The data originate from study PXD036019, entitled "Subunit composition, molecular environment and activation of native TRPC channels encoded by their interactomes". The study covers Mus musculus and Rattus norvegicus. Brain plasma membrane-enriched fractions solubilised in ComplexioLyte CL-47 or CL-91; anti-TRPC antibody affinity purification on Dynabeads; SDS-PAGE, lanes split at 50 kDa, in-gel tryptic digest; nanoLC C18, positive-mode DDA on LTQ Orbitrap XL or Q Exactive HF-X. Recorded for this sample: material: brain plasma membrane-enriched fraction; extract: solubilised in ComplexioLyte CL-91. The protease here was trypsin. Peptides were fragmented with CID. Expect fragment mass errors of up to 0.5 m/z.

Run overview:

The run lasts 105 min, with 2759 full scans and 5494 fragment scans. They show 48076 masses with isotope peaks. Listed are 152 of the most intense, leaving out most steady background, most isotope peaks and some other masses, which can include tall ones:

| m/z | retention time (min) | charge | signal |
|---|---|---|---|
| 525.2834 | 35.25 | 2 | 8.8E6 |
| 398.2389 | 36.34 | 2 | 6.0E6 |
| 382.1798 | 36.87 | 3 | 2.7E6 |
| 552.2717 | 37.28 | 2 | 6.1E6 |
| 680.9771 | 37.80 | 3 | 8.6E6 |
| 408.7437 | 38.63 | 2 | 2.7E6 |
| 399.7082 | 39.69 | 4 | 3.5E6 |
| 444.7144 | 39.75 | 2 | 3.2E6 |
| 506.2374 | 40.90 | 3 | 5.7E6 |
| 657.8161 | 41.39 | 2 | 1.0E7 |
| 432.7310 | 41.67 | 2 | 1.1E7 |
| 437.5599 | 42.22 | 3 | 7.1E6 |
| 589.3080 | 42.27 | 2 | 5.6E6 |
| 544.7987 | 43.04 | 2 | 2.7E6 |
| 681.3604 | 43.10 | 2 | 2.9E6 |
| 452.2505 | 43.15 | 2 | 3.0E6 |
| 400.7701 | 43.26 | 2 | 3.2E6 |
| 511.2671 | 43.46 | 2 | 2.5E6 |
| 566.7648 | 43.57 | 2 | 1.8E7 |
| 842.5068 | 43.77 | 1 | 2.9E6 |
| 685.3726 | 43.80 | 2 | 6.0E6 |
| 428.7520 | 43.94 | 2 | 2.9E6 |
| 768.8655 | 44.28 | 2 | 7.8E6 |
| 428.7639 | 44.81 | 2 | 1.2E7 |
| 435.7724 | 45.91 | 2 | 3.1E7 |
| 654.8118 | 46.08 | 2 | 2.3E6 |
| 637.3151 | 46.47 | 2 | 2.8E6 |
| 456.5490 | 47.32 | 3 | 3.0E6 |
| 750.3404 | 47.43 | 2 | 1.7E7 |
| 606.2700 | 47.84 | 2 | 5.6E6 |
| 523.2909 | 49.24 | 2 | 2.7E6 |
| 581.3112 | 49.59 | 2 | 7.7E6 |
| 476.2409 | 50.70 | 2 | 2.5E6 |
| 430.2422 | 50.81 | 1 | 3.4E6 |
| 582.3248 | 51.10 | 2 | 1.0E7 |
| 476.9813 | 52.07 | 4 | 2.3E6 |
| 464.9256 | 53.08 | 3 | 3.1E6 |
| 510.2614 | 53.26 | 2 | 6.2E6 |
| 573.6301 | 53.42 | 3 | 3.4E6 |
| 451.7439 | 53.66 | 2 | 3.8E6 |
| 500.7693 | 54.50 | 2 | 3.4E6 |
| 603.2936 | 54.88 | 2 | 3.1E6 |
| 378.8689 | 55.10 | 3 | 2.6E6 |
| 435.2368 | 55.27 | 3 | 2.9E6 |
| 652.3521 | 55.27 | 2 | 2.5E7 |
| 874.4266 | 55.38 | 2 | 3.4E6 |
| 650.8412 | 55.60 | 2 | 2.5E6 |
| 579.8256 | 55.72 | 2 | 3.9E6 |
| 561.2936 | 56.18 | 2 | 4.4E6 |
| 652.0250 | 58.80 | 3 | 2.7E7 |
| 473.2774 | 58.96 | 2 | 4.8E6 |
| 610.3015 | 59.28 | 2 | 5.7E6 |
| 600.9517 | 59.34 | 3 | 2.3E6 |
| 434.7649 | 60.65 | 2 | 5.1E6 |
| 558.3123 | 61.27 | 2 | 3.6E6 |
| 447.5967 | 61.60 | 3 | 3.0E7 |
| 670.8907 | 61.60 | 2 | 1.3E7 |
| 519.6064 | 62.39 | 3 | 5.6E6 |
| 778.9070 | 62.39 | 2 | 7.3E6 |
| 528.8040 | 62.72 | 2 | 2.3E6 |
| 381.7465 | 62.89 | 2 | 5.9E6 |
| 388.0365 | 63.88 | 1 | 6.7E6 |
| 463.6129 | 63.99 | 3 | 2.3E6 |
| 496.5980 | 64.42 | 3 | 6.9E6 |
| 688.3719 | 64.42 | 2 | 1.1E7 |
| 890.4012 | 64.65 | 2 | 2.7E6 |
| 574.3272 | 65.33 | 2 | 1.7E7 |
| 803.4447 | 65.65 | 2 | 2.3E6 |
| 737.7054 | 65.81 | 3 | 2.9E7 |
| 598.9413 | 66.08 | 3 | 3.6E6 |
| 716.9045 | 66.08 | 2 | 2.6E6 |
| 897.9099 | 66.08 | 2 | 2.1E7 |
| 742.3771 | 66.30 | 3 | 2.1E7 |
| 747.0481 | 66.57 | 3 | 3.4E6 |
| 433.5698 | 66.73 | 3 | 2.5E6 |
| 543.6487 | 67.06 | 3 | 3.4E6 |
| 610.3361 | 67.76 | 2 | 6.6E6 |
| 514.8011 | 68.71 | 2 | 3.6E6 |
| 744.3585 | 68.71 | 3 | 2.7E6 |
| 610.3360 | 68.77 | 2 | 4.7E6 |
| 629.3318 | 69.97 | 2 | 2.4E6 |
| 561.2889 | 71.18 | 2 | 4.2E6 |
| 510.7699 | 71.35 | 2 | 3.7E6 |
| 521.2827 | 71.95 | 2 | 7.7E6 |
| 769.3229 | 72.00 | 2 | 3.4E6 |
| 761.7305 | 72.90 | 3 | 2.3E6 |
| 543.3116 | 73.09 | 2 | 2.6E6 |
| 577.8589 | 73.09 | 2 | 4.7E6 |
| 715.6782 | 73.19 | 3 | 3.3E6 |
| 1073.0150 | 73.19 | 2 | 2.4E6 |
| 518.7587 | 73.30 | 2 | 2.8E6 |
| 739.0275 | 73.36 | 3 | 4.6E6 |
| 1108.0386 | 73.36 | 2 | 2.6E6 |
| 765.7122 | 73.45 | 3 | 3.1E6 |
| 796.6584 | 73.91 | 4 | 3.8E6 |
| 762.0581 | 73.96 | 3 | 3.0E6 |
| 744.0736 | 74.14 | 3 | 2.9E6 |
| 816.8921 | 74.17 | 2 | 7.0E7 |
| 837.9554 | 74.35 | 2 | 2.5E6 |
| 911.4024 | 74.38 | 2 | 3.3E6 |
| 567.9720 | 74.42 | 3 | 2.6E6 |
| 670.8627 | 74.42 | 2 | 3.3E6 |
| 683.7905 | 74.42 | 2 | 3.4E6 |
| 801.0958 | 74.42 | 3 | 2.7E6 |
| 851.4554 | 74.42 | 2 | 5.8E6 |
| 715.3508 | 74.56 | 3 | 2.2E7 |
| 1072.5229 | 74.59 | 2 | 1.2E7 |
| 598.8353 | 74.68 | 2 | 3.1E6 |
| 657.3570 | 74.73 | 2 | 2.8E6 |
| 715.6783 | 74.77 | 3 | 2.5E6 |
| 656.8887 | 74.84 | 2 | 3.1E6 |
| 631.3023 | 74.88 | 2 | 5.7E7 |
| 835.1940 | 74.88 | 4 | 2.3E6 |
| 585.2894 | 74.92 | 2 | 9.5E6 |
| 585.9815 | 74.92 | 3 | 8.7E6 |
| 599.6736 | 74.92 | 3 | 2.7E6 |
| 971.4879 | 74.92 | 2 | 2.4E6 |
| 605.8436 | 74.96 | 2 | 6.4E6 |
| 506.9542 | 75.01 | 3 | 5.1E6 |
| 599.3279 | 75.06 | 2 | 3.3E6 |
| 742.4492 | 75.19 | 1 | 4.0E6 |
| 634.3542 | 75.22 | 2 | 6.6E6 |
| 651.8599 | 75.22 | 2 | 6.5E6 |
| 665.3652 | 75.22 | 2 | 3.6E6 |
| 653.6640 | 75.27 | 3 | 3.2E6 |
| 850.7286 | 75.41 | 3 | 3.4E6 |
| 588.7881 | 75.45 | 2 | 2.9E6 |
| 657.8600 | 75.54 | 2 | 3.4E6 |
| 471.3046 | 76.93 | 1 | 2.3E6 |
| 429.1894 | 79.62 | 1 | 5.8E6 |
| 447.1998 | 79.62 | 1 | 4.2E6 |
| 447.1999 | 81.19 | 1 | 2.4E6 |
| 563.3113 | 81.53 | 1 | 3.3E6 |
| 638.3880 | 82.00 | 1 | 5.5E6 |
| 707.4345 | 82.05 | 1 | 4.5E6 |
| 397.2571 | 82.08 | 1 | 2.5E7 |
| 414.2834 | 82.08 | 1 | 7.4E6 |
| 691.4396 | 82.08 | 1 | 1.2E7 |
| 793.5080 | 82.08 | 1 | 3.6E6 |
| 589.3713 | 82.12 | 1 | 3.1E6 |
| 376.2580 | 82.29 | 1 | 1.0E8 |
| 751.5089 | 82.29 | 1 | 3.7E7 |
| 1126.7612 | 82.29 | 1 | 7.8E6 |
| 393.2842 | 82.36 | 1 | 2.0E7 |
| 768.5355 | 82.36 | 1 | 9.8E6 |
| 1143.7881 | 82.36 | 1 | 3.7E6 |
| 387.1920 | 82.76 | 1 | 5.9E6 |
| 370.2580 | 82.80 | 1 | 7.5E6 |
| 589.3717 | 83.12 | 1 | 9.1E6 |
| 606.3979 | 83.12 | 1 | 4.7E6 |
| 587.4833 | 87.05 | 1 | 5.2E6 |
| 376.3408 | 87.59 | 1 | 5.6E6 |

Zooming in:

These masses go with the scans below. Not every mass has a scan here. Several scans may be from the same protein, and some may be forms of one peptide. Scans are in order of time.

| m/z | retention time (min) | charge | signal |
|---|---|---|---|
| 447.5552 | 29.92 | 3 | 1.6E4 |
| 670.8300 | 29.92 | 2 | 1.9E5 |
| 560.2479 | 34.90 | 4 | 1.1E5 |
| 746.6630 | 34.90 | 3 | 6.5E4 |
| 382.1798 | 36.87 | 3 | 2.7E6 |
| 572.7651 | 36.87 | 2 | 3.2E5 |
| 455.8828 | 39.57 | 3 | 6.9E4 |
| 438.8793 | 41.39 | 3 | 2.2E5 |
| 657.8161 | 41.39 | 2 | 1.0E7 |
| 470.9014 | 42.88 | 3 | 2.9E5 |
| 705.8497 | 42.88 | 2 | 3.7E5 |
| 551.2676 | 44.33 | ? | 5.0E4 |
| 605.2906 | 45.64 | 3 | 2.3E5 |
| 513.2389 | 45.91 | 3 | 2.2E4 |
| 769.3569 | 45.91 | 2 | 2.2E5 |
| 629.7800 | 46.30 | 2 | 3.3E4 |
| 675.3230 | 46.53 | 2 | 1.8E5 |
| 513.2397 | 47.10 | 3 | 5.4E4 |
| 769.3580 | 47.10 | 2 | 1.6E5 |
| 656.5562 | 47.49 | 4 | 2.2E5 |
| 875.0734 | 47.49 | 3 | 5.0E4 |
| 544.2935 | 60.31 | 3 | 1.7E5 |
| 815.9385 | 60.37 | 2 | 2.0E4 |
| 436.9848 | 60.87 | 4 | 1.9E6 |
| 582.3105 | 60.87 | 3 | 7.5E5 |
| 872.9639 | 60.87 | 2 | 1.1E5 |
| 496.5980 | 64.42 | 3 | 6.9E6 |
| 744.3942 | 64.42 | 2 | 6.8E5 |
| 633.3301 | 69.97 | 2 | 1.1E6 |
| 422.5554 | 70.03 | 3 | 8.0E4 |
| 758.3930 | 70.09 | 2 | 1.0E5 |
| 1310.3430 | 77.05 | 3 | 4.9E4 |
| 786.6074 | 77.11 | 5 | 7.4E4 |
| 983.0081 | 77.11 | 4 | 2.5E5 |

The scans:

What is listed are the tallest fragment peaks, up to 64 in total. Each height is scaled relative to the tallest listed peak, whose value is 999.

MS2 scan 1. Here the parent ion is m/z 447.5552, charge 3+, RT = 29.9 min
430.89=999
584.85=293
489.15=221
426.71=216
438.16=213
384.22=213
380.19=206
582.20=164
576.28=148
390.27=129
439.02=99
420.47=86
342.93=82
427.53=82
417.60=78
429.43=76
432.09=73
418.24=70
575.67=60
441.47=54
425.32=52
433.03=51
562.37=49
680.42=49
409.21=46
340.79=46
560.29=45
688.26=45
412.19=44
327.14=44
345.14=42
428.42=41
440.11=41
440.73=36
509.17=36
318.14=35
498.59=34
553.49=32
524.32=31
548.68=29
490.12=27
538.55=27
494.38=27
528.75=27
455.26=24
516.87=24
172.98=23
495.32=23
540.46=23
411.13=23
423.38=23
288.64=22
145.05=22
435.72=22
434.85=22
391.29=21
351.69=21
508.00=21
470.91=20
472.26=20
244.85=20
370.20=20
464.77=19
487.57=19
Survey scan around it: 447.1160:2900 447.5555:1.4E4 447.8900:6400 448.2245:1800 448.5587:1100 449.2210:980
First choice: TAPGPGTAQAGDAAR - 0.99
Matched peaks: 145.05 a2; 172.98 b2; 380.19 y8^2+; 426.71 b10^2+; 430.89 y9^2+; 489.15 y5; 490.12 y5 13C; 560.29 y6; 582.20 b7; 584.85 y13^2+; 688.26 y7

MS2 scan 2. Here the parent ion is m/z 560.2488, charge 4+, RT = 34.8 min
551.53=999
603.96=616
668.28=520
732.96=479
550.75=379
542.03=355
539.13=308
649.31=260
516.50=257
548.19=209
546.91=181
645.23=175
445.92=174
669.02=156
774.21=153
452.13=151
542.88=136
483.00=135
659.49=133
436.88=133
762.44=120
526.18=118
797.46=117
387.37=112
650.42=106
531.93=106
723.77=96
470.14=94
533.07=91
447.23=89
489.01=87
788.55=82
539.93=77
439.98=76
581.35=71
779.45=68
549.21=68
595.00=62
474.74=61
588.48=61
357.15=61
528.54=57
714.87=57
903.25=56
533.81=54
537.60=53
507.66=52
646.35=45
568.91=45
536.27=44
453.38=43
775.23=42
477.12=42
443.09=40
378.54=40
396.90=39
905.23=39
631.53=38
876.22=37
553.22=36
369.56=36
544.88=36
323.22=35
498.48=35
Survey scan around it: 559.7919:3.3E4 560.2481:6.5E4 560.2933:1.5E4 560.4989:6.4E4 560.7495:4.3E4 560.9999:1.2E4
First choice: KEEEEEEEEEEGASKEVTK - 0.99
Matched peaks: 452.13 b7^2+; 474.74 y9^2+; 489.01 y13^3+; 539.13 y10^2+; 581.35 b9^2+; 603.96 y11^2+; 645.23 b5; 646.35 b5 13C; 659.49 y12-H2O^2+; 668.28 y12^2+; 732.96 y13^2+; 762.44 y7; 774.21 b6 or b13^2+; 797.46 y14^2+; 903.25 b7

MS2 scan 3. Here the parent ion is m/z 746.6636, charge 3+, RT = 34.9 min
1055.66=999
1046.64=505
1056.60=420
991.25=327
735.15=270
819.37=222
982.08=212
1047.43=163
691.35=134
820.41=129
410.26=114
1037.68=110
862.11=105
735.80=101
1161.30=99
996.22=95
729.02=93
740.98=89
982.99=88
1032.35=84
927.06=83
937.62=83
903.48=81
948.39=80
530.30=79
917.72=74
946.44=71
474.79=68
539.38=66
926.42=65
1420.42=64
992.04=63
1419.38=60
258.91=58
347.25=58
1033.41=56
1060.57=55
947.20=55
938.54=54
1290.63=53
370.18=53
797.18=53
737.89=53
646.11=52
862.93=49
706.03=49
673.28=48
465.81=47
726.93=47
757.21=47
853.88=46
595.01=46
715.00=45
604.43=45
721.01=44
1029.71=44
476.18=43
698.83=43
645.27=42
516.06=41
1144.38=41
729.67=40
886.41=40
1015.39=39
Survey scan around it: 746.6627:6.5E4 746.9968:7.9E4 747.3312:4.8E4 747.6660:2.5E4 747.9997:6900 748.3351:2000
The same neutral mass as scan 2, in a different charge state and at about the same time. Recurring here: that scan's b5, b7, y9^2+ and y10^2+.
First choice: KEEEEEEEEEEGASKEVTK - 0.99
Matched peaks: 347.25 y3; 370.18 b3-NH3; 410.26 y8^2+; 465.81 y9-H2O^2+; 474.79 y9^2+; 476.18 y4; 516.06 b4; 530.30 y10-H2O^2+; 539.38 y10^2+; 645.27 b5; 673.28 y6-H2O; 691.35 y6; 729.67 b12-H2O^2+; 740.98 p-H2O^3+; 757.21 b6-NH3; 819.37 y8; 820.41 y8 13C; 862.11 y15^2+; 903.48 b7; 926.42 y16^2+; 937.62 b16-H2O^2+; 946.44 b16^2+; 948.39 y9; 982.08 y17-H2O^2+; 991.25 y17^2+; 996.22 b17^2+; 1015.39 b8-NH3; 1032.35 b8; 1033.41 b8 13C; 1037.68 b18-H2O^2+ or b18-NH3^2+; 1046.64 b18^2+; 1055.66 y18^2+; 1144.38 b9-NH3; 1161.30 b9; 1419.38 b11; 1420.42 b11 13C

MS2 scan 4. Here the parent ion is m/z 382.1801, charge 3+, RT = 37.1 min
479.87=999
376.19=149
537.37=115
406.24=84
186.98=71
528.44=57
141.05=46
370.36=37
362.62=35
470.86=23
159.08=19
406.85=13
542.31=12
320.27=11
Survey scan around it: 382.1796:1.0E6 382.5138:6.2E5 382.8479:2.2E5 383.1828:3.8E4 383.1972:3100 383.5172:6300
First choice: ADFSEEYKR - 0.99
Matched peaks: 186.98 b2; 362.62 y5^2+; 376.19 p-H2O^3+; 406.24 y6^2+; 470.86 y7-H2O^2+; 479.87 y7^2+; 528.44 y8-H2O^2+; 537.37 y8^2+

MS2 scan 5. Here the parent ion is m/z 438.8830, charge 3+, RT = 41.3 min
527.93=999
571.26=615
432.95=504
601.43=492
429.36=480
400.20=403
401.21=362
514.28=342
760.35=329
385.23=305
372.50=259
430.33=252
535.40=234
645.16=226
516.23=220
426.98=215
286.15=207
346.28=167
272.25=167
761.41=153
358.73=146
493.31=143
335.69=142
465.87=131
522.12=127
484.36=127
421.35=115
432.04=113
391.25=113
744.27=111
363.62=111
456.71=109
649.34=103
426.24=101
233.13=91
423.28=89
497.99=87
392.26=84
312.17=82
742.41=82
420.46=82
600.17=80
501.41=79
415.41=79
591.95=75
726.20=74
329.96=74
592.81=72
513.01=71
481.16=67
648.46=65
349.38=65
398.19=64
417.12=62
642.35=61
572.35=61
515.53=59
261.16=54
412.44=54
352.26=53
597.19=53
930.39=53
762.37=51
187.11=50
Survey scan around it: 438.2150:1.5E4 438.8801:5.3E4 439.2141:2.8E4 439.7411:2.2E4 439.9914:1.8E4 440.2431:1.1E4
First choice: GGSQGEEVGELPR - 0.90
Matched peaks: 272.25 y2; 286.15 y5^2+; 312.17 b4-H2O; 335.69 y6^2+; 363.62 b8-H2O^2+; 372.50 b8^2+; 385.23 y3; 391.25 y7-H2O^2+; 400.20 y7^2+; 432.95 p-H2O^3+; 465.87 b10^2+; 484.36 y9-H2O^2+; 493.31 y9^2+; 514.28 y4; 516.23 b6; 522.12 b11^2+; 571.26 y5; 572.35 y5 13C; 591.95 y11-H2O^2+; 645.16 b7; 726.20 b8-H2O; 744.27 b8; 930.39 b10

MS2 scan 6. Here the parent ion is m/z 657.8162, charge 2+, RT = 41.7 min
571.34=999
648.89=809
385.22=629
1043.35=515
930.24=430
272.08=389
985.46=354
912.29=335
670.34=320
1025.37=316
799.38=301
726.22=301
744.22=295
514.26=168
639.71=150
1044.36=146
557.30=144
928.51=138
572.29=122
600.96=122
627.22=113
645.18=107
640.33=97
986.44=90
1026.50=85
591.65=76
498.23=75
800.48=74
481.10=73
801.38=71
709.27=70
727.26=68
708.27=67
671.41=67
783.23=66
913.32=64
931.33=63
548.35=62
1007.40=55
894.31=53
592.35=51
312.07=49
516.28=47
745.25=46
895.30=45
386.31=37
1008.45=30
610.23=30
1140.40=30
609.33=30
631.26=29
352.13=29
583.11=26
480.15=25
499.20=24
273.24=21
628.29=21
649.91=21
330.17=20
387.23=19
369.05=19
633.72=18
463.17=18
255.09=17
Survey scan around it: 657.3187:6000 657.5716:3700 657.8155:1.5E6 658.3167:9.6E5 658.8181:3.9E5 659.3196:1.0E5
The same neutral mass as scan 5, in a different charge state and at about the same time. The peaks in common include that scan's b6, b7, b8, b10, y2, y3, y4 and y5.
First choice: GGSQGEEVGELPR - 0.99
Matched peaks: 255.09 y2-NH3; 272.08 y2; 312.07 b4-H2O; 330.17 b4; 369.05 b5-H2O; 385.22 y3; 386.31 y3 13C; 498.23 b6-H2O; 514.26 y4; 516.28 b6; 557.30 y10^2+; 571.34 y5; 572.29 y5 13C; 600.96 y11^2+; 627.22 b7-H2O; 645.18 b7; 648.89 p-H2O^2+; 670.34 y6; 671.41 y6 13C; 726.22 b8-H2O; 744.22 b8; 745.25 b8 13C; 783.23 b9-H2O; 799.38 y7; 800.48 y7 13C; 912.29 b10-H2O; 928.51 y8; 930.24 b10; 931.33 b10 13C; 985.46 y9; 986.44 y9 13C; 1025.37 b11-H2O; 1026.50 b11-H2O 13C; 1043.35 b11; 1044.36 b11 13C; 1140.40 b12

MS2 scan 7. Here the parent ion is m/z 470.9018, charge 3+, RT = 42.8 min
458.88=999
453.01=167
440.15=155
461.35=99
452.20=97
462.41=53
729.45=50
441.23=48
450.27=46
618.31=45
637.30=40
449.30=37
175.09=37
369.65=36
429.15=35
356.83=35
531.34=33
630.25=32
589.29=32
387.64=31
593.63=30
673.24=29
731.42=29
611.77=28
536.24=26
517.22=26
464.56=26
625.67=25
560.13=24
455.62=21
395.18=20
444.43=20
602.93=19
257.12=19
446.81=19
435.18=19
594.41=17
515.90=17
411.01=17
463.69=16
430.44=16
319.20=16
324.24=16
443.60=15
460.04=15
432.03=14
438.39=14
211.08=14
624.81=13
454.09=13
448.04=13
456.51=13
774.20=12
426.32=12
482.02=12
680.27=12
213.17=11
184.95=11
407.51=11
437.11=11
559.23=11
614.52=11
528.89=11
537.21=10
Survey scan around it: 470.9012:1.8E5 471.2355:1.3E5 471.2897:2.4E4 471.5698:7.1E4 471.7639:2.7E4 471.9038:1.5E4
First choice: STIEEITTSSSQK - 0.90
Matched peaks: 369.65 y7^2+; 387.64 b7^2+; 449.30 y4; 536.24 y5; 537.21 y5 13C; 611.77 y11^2+; 637.30 y6; 673.24 b6

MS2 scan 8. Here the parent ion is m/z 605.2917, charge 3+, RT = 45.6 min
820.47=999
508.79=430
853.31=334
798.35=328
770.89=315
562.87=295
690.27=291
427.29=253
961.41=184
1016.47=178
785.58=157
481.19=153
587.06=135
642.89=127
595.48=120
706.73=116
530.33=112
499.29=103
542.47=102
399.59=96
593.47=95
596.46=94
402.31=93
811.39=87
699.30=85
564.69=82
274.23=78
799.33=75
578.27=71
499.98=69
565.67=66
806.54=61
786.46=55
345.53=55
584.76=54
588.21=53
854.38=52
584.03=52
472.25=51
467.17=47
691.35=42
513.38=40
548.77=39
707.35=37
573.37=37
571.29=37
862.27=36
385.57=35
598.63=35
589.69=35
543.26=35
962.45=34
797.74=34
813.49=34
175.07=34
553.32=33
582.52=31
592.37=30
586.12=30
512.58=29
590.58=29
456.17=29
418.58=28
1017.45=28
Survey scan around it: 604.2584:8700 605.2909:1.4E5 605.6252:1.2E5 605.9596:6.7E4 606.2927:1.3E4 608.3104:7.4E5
First choice: VRAEDAGVYYC(+57.02)QQVR - 0.99
Matched peaks: 175.07 y1; 274.23 y2; 399.59 b8^2+; 402.31 y3; 427.29 y6^2+; 456.17 b4; 481.19 b9^2+; 508.79 y7^2+; 530.33 y4; 553.32 b5-H2O; 562.87 b10^2+; 571.29 b5; 587.06 y9^2+; 642.89 b11^2+; 690.27 y5; 691.35 y5 13C; 699.30 b7; 706.73 b12^2+; 770.89 b13^2+; 798.35 b8; 799.33 b8 13C; 811.39 b14-H2O^2+; 820.47 b14^2+; 853.31 y6; 854.38 y6 13C; 961.41 b9; 962.45 b9 13C; 1016.47 y7; 1017.45 y7 13C

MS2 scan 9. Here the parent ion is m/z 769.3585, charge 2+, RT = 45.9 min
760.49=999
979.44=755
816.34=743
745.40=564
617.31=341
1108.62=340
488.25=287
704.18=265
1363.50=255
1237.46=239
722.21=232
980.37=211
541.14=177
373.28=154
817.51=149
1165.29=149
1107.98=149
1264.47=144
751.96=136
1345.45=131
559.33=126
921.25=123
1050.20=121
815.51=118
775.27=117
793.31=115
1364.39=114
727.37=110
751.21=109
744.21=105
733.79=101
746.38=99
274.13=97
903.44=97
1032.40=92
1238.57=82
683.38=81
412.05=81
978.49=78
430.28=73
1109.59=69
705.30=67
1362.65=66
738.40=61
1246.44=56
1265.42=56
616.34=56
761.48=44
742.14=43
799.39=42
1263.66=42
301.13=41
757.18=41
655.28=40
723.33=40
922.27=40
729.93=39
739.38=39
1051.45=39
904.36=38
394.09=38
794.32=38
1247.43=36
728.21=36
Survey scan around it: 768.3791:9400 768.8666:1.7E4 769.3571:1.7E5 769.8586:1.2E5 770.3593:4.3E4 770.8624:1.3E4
First choice: ATGAEEYAQQ(+0.98)DVVR - 0.90; ATGAEEYAQ(+0.98)QDVVR - 0.10
Localization is not certain.
Matched peaks (best match): 274.13 y2; 301.13 b4; 373.28 y3; 412.05 b5-H2O; 430.28 b5; 488.25 y4; 541.14 b6-H2O; 559.33 b6; 617.31 y5; 683.38 y12^2+; 704.18 b7-H2O; 705.30 b7-H2O 13C; 722.21 b7; 723.33 b7 13C; 727.37 y6-H2O; 733.79 y13^2+; 745.40 y6; 746.38 y6 13C; 760.49 p-H2O^2+; 775.27 b8-H2O; 793.31 b8; 794.32 b8 13C; 799.39 y7-NH3; 816.34 y7; 817.51 y7 13C; 921.25 b9; 922.27 b9 13C; 979.44 y8; 980.37 y8 13C; 1032.40 b10-H2O; 1108.62 y9; 1109.59 y9 13C; 1165.29 b11; 1237.46 y10; 1238.57 y10 13C; 1246.44 b12-H2O; 1264.47 b12; 1265.42 b12 13C; 1345.45 b13-H2O; 1363.50 b13; 1364.39 b13 13C

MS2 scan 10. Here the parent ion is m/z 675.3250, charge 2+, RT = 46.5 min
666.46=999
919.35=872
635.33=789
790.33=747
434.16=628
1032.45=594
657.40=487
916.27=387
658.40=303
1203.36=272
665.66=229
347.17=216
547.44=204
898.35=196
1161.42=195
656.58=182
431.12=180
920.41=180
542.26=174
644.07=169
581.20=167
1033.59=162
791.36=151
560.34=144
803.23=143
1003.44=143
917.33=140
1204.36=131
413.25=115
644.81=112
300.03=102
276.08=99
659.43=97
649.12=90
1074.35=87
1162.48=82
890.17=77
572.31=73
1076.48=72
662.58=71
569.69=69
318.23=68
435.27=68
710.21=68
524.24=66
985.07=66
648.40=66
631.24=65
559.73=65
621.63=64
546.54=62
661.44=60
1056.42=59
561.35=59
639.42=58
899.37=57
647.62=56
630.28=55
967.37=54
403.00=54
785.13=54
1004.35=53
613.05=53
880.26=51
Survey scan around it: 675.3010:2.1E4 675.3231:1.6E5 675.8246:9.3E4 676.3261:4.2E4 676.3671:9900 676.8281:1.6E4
First choice: TSELEDQLSAEK - 0.99
Matched peaks: 276.08 y2; 300.03 b3-H2O; 347.17 y3; 413.25 b4-H2O; 431.12 b4; 434.16 y4; 435.27 y4 13C; 542.26 b5-H2O; 560.34 b5; 561.35 b5 13C; 581.20 y10^2+; 666.46 p-H2O^2+; 790.33 y7; 791.36 y7 13C; 803.23 b7; 898.35 b8-H2O; 916.27 b8; 917.33 b8 13C; 919.35 y8; 920.41 y8 13C; 1003.44 b9; 1004.35 b9 13C; 1032.45 y9; 1033.59 y9 13C; 1056.42 b10-H2O; 1074.35 b10; 1161.42 y10; 1162.48 y10 13C; 1203.36 b11; 1204.36 b11 13C

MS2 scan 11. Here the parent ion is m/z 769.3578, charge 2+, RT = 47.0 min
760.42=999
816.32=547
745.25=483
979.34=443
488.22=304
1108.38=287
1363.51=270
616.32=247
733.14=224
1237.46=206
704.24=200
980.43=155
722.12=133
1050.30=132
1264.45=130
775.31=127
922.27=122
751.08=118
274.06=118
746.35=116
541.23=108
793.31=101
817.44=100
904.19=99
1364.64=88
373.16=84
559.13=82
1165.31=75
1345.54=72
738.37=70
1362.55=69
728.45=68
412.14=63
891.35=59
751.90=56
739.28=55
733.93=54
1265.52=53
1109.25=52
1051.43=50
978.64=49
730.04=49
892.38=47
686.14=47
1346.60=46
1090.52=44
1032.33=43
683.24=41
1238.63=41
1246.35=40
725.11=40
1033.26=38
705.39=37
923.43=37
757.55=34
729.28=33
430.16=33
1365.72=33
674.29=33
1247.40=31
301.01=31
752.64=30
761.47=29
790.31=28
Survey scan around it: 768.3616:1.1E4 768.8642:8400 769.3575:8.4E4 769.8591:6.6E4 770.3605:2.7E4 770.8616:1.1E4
The same precursor as scan 9. A modification may sit on another residue here, which would move the fragments between the two sites. Recurring here: scan 9's y3, y4, y6, y7, y8, y9, y10 and y12^2+.
First choice: ATGAEEYAQ(+0.98)QDVVR - 0.98
Matched peaks: 274.06 y2; 301.01 b4; 373.16 y3; 412.14 b5-H2O; 430.16 b5; 488.22 y4; 541.23 b6-H2O; 559.13 b6; 616.32 y5; 683.24 y12^2+; 704.24 b7-H2O; 705.39 b7-H2O 13C; 722.12 b7; 745.25 y6; 746.35 y6 13C; 760.42 p-H2O^2+; 775.31 b8-H2O; 793.31 b8; 816.32 y7; 817.44 y7 13C; 904.19 b9-H2O; 922.27 b9; 923.43 b9 13C; 979.34 y8; 980.43 y8 13C; 1032.33 b10-H2O; 1050.30 b10; 1051.43 b10 13C; 1090.52 y9-H2O; 1108.38 y9; 1109.25 y9 13C; 1165.31 b11; 1237.46 y10; 1238.63 y10 13C; 1246.35 b12-H2O; 1264.45 b12; 1265.52 b12 13C; 1345.54 b13-H2O; 1363.51 b13; 1364.64 b13 13C

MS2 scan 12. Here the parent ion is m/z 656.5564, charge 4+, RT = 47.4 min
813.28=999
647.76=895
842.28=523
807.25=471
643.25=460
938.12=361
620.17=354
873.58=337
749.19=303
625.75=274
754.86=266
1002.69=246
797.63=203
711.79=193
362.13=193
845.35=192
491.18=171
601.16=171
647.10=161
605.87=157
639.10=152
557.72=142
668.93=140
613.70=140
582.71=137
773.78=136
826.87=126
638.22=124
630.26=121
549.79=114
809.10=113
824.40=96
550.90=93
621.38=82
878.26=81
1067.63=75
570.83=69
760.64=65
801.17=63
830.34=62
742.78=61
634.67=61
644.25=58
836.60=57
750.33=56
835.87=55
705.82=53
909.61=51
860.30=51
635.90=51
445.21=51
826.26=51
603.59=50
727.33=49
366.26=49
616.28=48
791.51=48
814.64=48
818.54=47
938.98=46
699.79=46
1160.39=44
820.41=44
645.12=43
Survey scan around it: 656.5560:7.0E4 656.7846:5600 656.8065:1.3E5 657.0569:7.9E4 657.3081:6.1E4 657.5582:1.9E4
First choice: VSSAGLSLKKEEEEEEEEEEGASK - 0.99
Matched peaks: 362.13 y4; 491.18 y5; 582.71 b16^3+; 620.17 y6; 625.75 b17^3+; 711.79 b19^3+; 749.19 y7; 750.33 y7 13C; 773.78 b21^3+; 797.63 b22^3+; 809.10 b15^2+; 813.28 y22^3+; 826.87 y14^2+; 842.28 y23^3+; 860.30 y8-H2O; 873.58 b16^2+; 878.26 y8; 938.12 b17^2+

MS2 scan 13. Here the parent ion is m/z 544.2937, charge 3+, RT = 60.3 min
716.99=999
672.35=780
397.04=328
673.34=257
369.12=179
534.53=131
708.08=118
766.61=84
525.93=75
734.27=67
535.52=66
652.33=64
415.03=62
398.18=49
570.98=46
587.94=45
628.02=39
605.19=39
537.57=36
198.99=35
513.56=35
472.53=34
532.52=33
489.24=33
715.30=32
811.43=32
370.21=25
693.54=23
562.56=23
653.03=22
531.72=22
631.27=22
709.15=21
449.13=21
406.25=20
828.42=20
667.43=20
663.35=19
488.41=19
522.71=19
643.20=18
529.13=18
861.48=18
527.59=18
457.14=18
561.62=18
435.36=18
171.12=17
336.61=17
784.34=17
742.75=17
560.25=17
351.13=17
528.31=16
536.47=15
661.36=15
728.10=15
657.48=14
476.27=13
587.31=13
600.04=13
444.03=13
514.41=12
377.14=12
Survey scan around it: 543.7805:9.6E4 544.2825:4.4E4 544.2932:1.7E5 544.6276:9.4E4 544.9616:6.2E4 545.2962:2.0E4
First choice: VVEEAQKLEEVMVK - 0.99
Matched peaks: 198.99 b2; 449.13 b8^2+; 587.94 y10^2+; 605.19 y5; 652.33 y11^2+; 693.54 b12^2+; 708.08 y12-H2O^2+ or y12-NH3^2+; 716.99 y12^2+; 734.27 y6; 766.61 y13^2+

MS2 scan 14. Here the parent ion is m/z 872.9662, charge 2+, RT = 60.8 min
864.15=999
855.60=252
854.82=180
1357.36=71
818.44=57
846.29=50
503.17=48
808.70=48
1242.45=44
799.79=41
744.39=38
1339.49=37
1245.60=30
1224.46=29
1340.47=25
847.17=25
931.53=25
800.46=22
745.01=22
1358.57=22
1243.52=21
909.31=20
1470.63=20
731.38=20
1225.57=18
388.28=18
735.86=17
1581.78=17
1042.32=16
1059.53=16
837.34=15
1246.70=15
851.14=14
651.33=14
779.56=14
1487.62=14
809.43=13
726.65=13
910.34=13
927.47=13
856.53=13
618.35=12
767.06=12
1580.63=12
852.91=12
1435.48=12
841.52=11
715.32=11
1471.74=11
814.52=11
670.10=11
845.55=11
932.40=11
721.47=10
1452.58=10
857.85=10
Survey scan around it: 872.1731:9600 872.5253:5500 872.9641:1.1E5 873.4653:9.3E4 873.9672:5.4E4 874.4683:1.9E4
First choice: EKNQWQLSLDDLKK - 0.99
Matched peaks: 503.17 y4; 744.39 y12^2+; 800.46 y7-H2O; 808.70 y13^2+; 818.44 y7; 864.15 p-H2O^2+; 909.31 b7-H2O; 931.53 y8; 932.40 y8 13C; 1224.46 b10-H2O; 1242.45 b10; 1243.52 b10 13C; 1245.60 y10; 1246.70 y10 13C; 1339.49 b11-H2O; 1357.36 b11

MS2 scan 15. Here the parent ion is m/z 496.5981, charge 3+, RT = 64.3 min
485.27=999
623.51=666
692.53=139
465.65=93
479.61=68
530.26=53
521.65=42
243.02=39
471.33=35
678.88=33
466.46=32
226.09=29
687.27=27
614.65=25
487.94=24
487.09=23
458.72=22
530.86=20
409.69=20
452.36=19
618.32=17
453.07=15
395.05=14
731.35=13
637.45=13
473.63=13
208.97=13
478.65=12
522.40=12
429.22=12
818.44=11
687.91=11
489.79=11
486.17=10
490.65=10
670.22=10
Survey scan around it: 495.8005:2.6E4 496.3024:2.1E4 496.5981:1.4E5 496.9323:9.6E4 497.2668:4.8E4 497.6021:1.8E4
First choice: NQWQLSLDDLKK - 0.99
Matched peaks: 226.09 b2-NH3; 243.02 b2; 409.69 y7^2+; 458.72 y11^3+; 485.27 y4-H2O; 486.17 y4-H2O 13C; 530.26 y9^2+; 623.51 y10^2+; 687.27 y11^2+

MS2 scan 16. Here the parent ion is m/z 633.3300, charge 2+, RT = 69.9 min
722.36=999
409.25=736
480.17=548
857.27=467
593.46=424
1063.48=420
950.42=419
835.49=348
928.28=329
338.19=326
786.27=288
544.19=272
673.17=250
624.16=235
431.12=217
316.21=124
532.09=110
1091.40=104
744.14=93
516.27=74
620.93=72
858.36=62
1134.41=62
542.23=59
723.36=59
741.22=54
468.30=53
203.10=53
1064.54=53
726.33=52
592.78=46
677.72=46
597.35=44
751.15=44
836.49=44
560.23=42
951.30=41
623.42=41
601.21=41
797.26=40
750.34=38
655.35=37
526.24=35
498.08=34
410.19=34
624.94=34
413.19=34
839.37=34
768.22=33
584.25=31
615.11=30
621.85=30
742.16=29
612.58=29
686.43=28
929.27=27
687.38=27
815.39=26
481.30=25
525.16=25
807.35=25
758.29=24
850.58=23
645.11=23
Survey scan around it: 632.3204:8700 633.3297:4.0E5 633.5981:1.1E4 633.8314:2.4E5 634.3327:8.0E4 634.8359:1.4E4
First choice: MALDIEIAAYR - 0.99
Matched peaks: 203.10 b2; 316.21 b3; 338.19 y2; 409.25 y3; 410.19 y3 13C; 413.19 b4-H2O; 431.12 b4; 480.17 y4; 481.30 y4 13C; 526.24 b5-H2O; 532.09 y9^2+; 544.19 b5; 593.46 y5; 624.16 p-H2O^2+; 655.35 b6-H2O; 673.17 b6; 722.36 y6; 723.36 y6 13C; 758.29 a7; 768.22 b7-H2O; 786.27 b7; 835.49 y7; 836.49 y7 13C; 839.37 b8-H2O; 857.27 b8; 858.36 b8 13C; 928.28 b9; 929.27 b9 13C; 950.42 y8; 951.30 y8 13C; 1063.48 y9; 1064.54 y9 13C; 1091.40 b10; 1134.41 y10

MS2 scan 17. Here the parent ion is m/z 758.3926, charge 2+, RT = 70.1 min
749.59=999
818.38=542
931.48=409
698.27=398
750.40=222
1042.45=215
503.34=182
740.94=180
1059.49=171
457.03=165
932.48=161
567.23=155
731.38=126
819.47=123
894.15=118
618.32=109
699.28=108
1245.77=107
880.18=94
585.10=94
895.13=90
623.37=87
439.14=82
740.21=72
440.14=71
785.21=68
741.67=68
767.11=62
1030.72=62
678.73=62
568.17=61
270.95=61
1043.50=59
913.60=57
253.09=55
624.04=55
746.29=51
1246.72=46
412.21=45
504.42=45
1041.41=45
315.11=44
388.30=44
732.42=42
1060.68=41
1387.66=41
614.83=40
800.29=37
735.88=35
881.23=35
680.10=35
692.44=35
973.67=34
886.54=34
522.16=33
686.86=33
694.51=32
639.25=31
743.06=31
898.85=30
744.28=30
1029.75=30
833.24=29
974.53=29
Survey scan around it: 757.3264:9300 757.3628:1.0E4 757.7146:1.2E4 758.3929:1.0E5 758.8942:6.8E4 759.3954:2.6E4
Compared with scan 14, the neutral mass is about 229.15 Da lighter. Shared peaks include scan 14's y4, y7, y8 and y10.
First choice: (+27.99)-NQWQLSLDDLKK - 0.80; none of these - 0.20
Matched peaks: 253.09 b2-H2O; 270.95 b2; 388.30 y3; 439.14 b3-H2O; 457.03 b3; 503.34 y4; 504.42 y4 13C; 567.23 b4-H2O; 585.10 b4; 618.32 y5; 623.37 y10^2+; 698.27 b5; 699.28 b5 13C; 731.38 y6; 732.42 y6 13C; 749.59 p-H2O^2+; 785.21 b6; 818.38 y7; 819.47 y7 13C; 913.60 y8-H2O; 931.48 y8; 932.48 y8 13C; 1042.45 y9-NH3; 1043.50 y9-NH3 13C; 1059.49 y9; 1060.68 y9 13C; 1245.77 y10; 1246.72 y10 13C

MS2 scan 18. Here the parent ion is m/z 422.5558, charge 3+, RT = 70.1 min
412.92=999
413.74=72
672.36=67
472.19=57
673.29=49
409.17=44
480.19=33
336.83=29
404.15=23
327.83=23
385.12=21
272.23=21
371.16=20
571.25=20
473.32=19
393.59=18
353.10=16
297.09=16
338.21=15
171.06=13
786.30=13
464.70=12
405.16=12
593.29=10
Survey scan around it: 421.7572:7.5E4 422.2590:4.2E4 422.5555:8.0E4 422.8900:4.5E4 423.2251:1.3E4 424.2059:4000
The same neutral mass as scan 16, at another charge and at about the same time. The peaks in common include scan 16's b6, y3, y4 and y5.
First choice: MALDIEIAAYR - 0.90
Matched peaks: 409.17 y3; 480.19 y4; 593.29 y5; 673.29 b6

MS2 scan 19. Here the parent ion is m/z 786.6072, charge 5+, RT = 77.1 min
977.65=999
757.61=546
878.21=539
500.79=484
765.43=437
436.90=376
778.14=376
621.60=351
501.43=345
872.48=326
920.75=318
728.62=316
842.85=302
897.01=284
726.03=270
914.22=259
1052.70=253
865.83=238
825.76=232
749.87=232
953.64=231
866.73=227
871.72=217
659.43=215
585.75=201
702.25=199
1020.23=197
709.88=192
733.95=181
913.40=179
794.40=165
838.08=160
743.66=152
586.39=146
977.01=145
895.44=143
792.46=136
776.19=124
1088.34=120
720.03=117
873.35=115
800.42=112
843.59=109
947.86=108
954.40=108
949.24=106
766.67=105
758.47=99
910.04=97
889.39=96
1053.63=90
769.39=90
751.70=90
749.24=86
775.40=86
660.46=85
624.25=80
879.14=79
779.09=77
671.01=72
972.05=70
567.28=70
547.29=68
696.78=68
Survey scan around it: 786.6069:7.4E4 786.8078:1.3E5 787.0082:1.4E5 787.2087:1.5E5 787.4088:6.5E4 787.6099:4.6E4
First choice: (-17.03)-QVHDEEVAELLATLQASSQAAAEVDVAVAKPDLTSALR - 0.99
Matched peaks: 436.90 y8^2+; 500.79 y9^2+; 547.29 y5; 567.28 b10^2+; 621.60 y12^2+; 659.43 b12^2+; 671.01 y13^2+; 709.88 b13^2+; 728.62 y14^2+; 757.61 y23^3+; 775.40 y7; 778.14 y15^2+; 872.48 y8; 878.21 y17^2+; 949.24 y19^2+; 1052.70 b20^2+; 1088.34 b21^2+

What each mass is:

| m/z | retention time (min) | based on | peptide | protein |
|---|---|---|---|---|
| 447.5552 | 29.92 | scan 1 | TAPGPGTAQAGDAAR | Syngr3 |
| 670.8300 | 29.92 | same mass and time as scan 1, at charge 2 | TAPGPGTAQAGDAAR | Syngr3 |
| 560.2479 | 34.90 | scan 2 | KEEEEEEEEEEGASKEVTK | Ina |
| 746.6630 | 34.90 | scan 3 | KEEEEEEEEEEGASKEVTK | Ina |
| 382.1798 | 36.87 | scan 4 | ADFSEEYKR | Cnp |
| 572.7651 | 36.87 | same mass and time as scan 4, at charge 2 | ADFSEEYKR | Cnp |
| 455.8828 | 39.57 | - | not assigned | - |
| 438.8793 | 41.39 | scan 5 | GGSQGEEVGELPR | Cnp |
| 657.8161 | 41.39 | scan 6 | GGSQGEEVGELPR | Cnp |
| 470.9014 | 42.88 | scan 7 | STIEEITTSSSQK | Ina |
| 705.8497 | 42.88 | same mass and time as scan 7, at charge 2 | STIEEITTSSSQK | Ina |
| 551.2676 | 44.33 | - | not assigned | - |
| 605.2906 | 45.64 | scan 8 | VRAEDAGVYYC(+57.02)QQVR | Igkv2-112l1 |
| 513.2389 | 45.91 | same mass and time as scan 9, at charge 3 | ATGAEEYAQQ(+0.98)DVVR (site uncertain) | Cnp |
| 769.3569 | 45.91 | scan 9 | ATGAEEYAQQ(+0.98)DVVR (site uncertain) | Cnp |
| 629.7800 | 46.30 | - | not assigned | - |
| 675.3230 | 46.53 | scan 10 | TSELEDQLSAEK | Cttnbp2 |
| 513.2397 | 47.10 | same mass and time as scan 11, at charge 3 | ATGAEEYAQ(+0.98)QDVVR | Cnp |
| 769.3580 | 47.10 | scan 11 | ATGAEEYAQ(+0.98)QDVVR | Cnp |
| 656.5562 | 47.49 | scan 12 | VSSAGLSLKKEEEEEEEEEEGASK | Ina |
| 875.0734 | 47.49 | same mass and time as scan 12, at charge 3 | VSSAGLSLKKEEEEEEEEEEGASK | Ina |
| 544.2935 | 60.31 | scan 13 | VVEEAQKLEEVMVK | Cttnbp2 |
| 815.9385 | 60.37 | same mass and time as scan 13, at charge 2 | VVEEAQKLEEVMVK | Cttnbp2 |
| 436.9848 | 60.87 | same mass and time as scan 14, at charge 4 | EKNQWQLSLDDLKK | Cnp |
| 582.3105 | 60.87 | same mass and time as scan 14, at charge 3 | EKNQWQLSLDDLKK | Cnp |
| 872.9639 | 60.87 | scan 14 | EKNQWQLSLDDLKK | Cnp |
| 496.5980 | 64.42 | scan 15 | NQWQLSLDDLKK | Cnp |
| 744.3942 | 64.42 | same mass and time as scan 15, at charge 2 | NQWQLSLDDLKK | Cnp |
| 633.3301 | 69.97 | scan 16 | MALDIEIAAYR | Ina (or a close relative) |
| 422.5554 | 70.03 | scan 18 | MALDIEIAAYR | Ina (or a close relative) |
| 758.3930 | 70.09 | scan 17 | (+27.99)-NQWQLSLDDLKK (uncertain) | Cnp, if the peptide is right |
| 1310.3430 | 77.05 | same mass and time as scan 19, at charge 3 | (-17.03)-QVHDEEVAELLATLQASSQAAAEVDVAVAKPDLTSALR | Ina |
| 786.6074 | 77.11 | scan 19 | (-17.03)-QVHDEEVAELLATLQASSQAAAEVDVAVAKPDLTSALR | Ina |
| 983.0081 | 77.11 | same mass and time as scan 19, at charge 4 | (-17.03)-QVHDEEVAELLATLQASSQAAAEVDVAVAKPDLTSALR | Ina |

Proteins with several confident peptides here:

- Scans 2, 3, 7, 12, 16, 18 and 19: 5 peptides of Alpha-internexin (Ina, P23565). These scans cover residues 229-266, 387-397, 439-466 and 492-504 of its 505 residues. 1 of the peptides could also come from a close relative.
- Scans 4, 5, 6, 9, 11, 14 and 15: 5 peptides of 2',3'-cyclic-nucleotide 3'-phosphodiesterase (Cnp, P13233). These scans cover residues 94-102, 162-175, 261-274 and 356-368 of its 420 residues. Scan 17 may belong here too.
- Scans 10 and 13: 2 peptides of Cortactin-binding protein 2 (Cttnbp2, Q2IBD4). These scans cover residues 184-197 and 205-216 of its 1649 residues.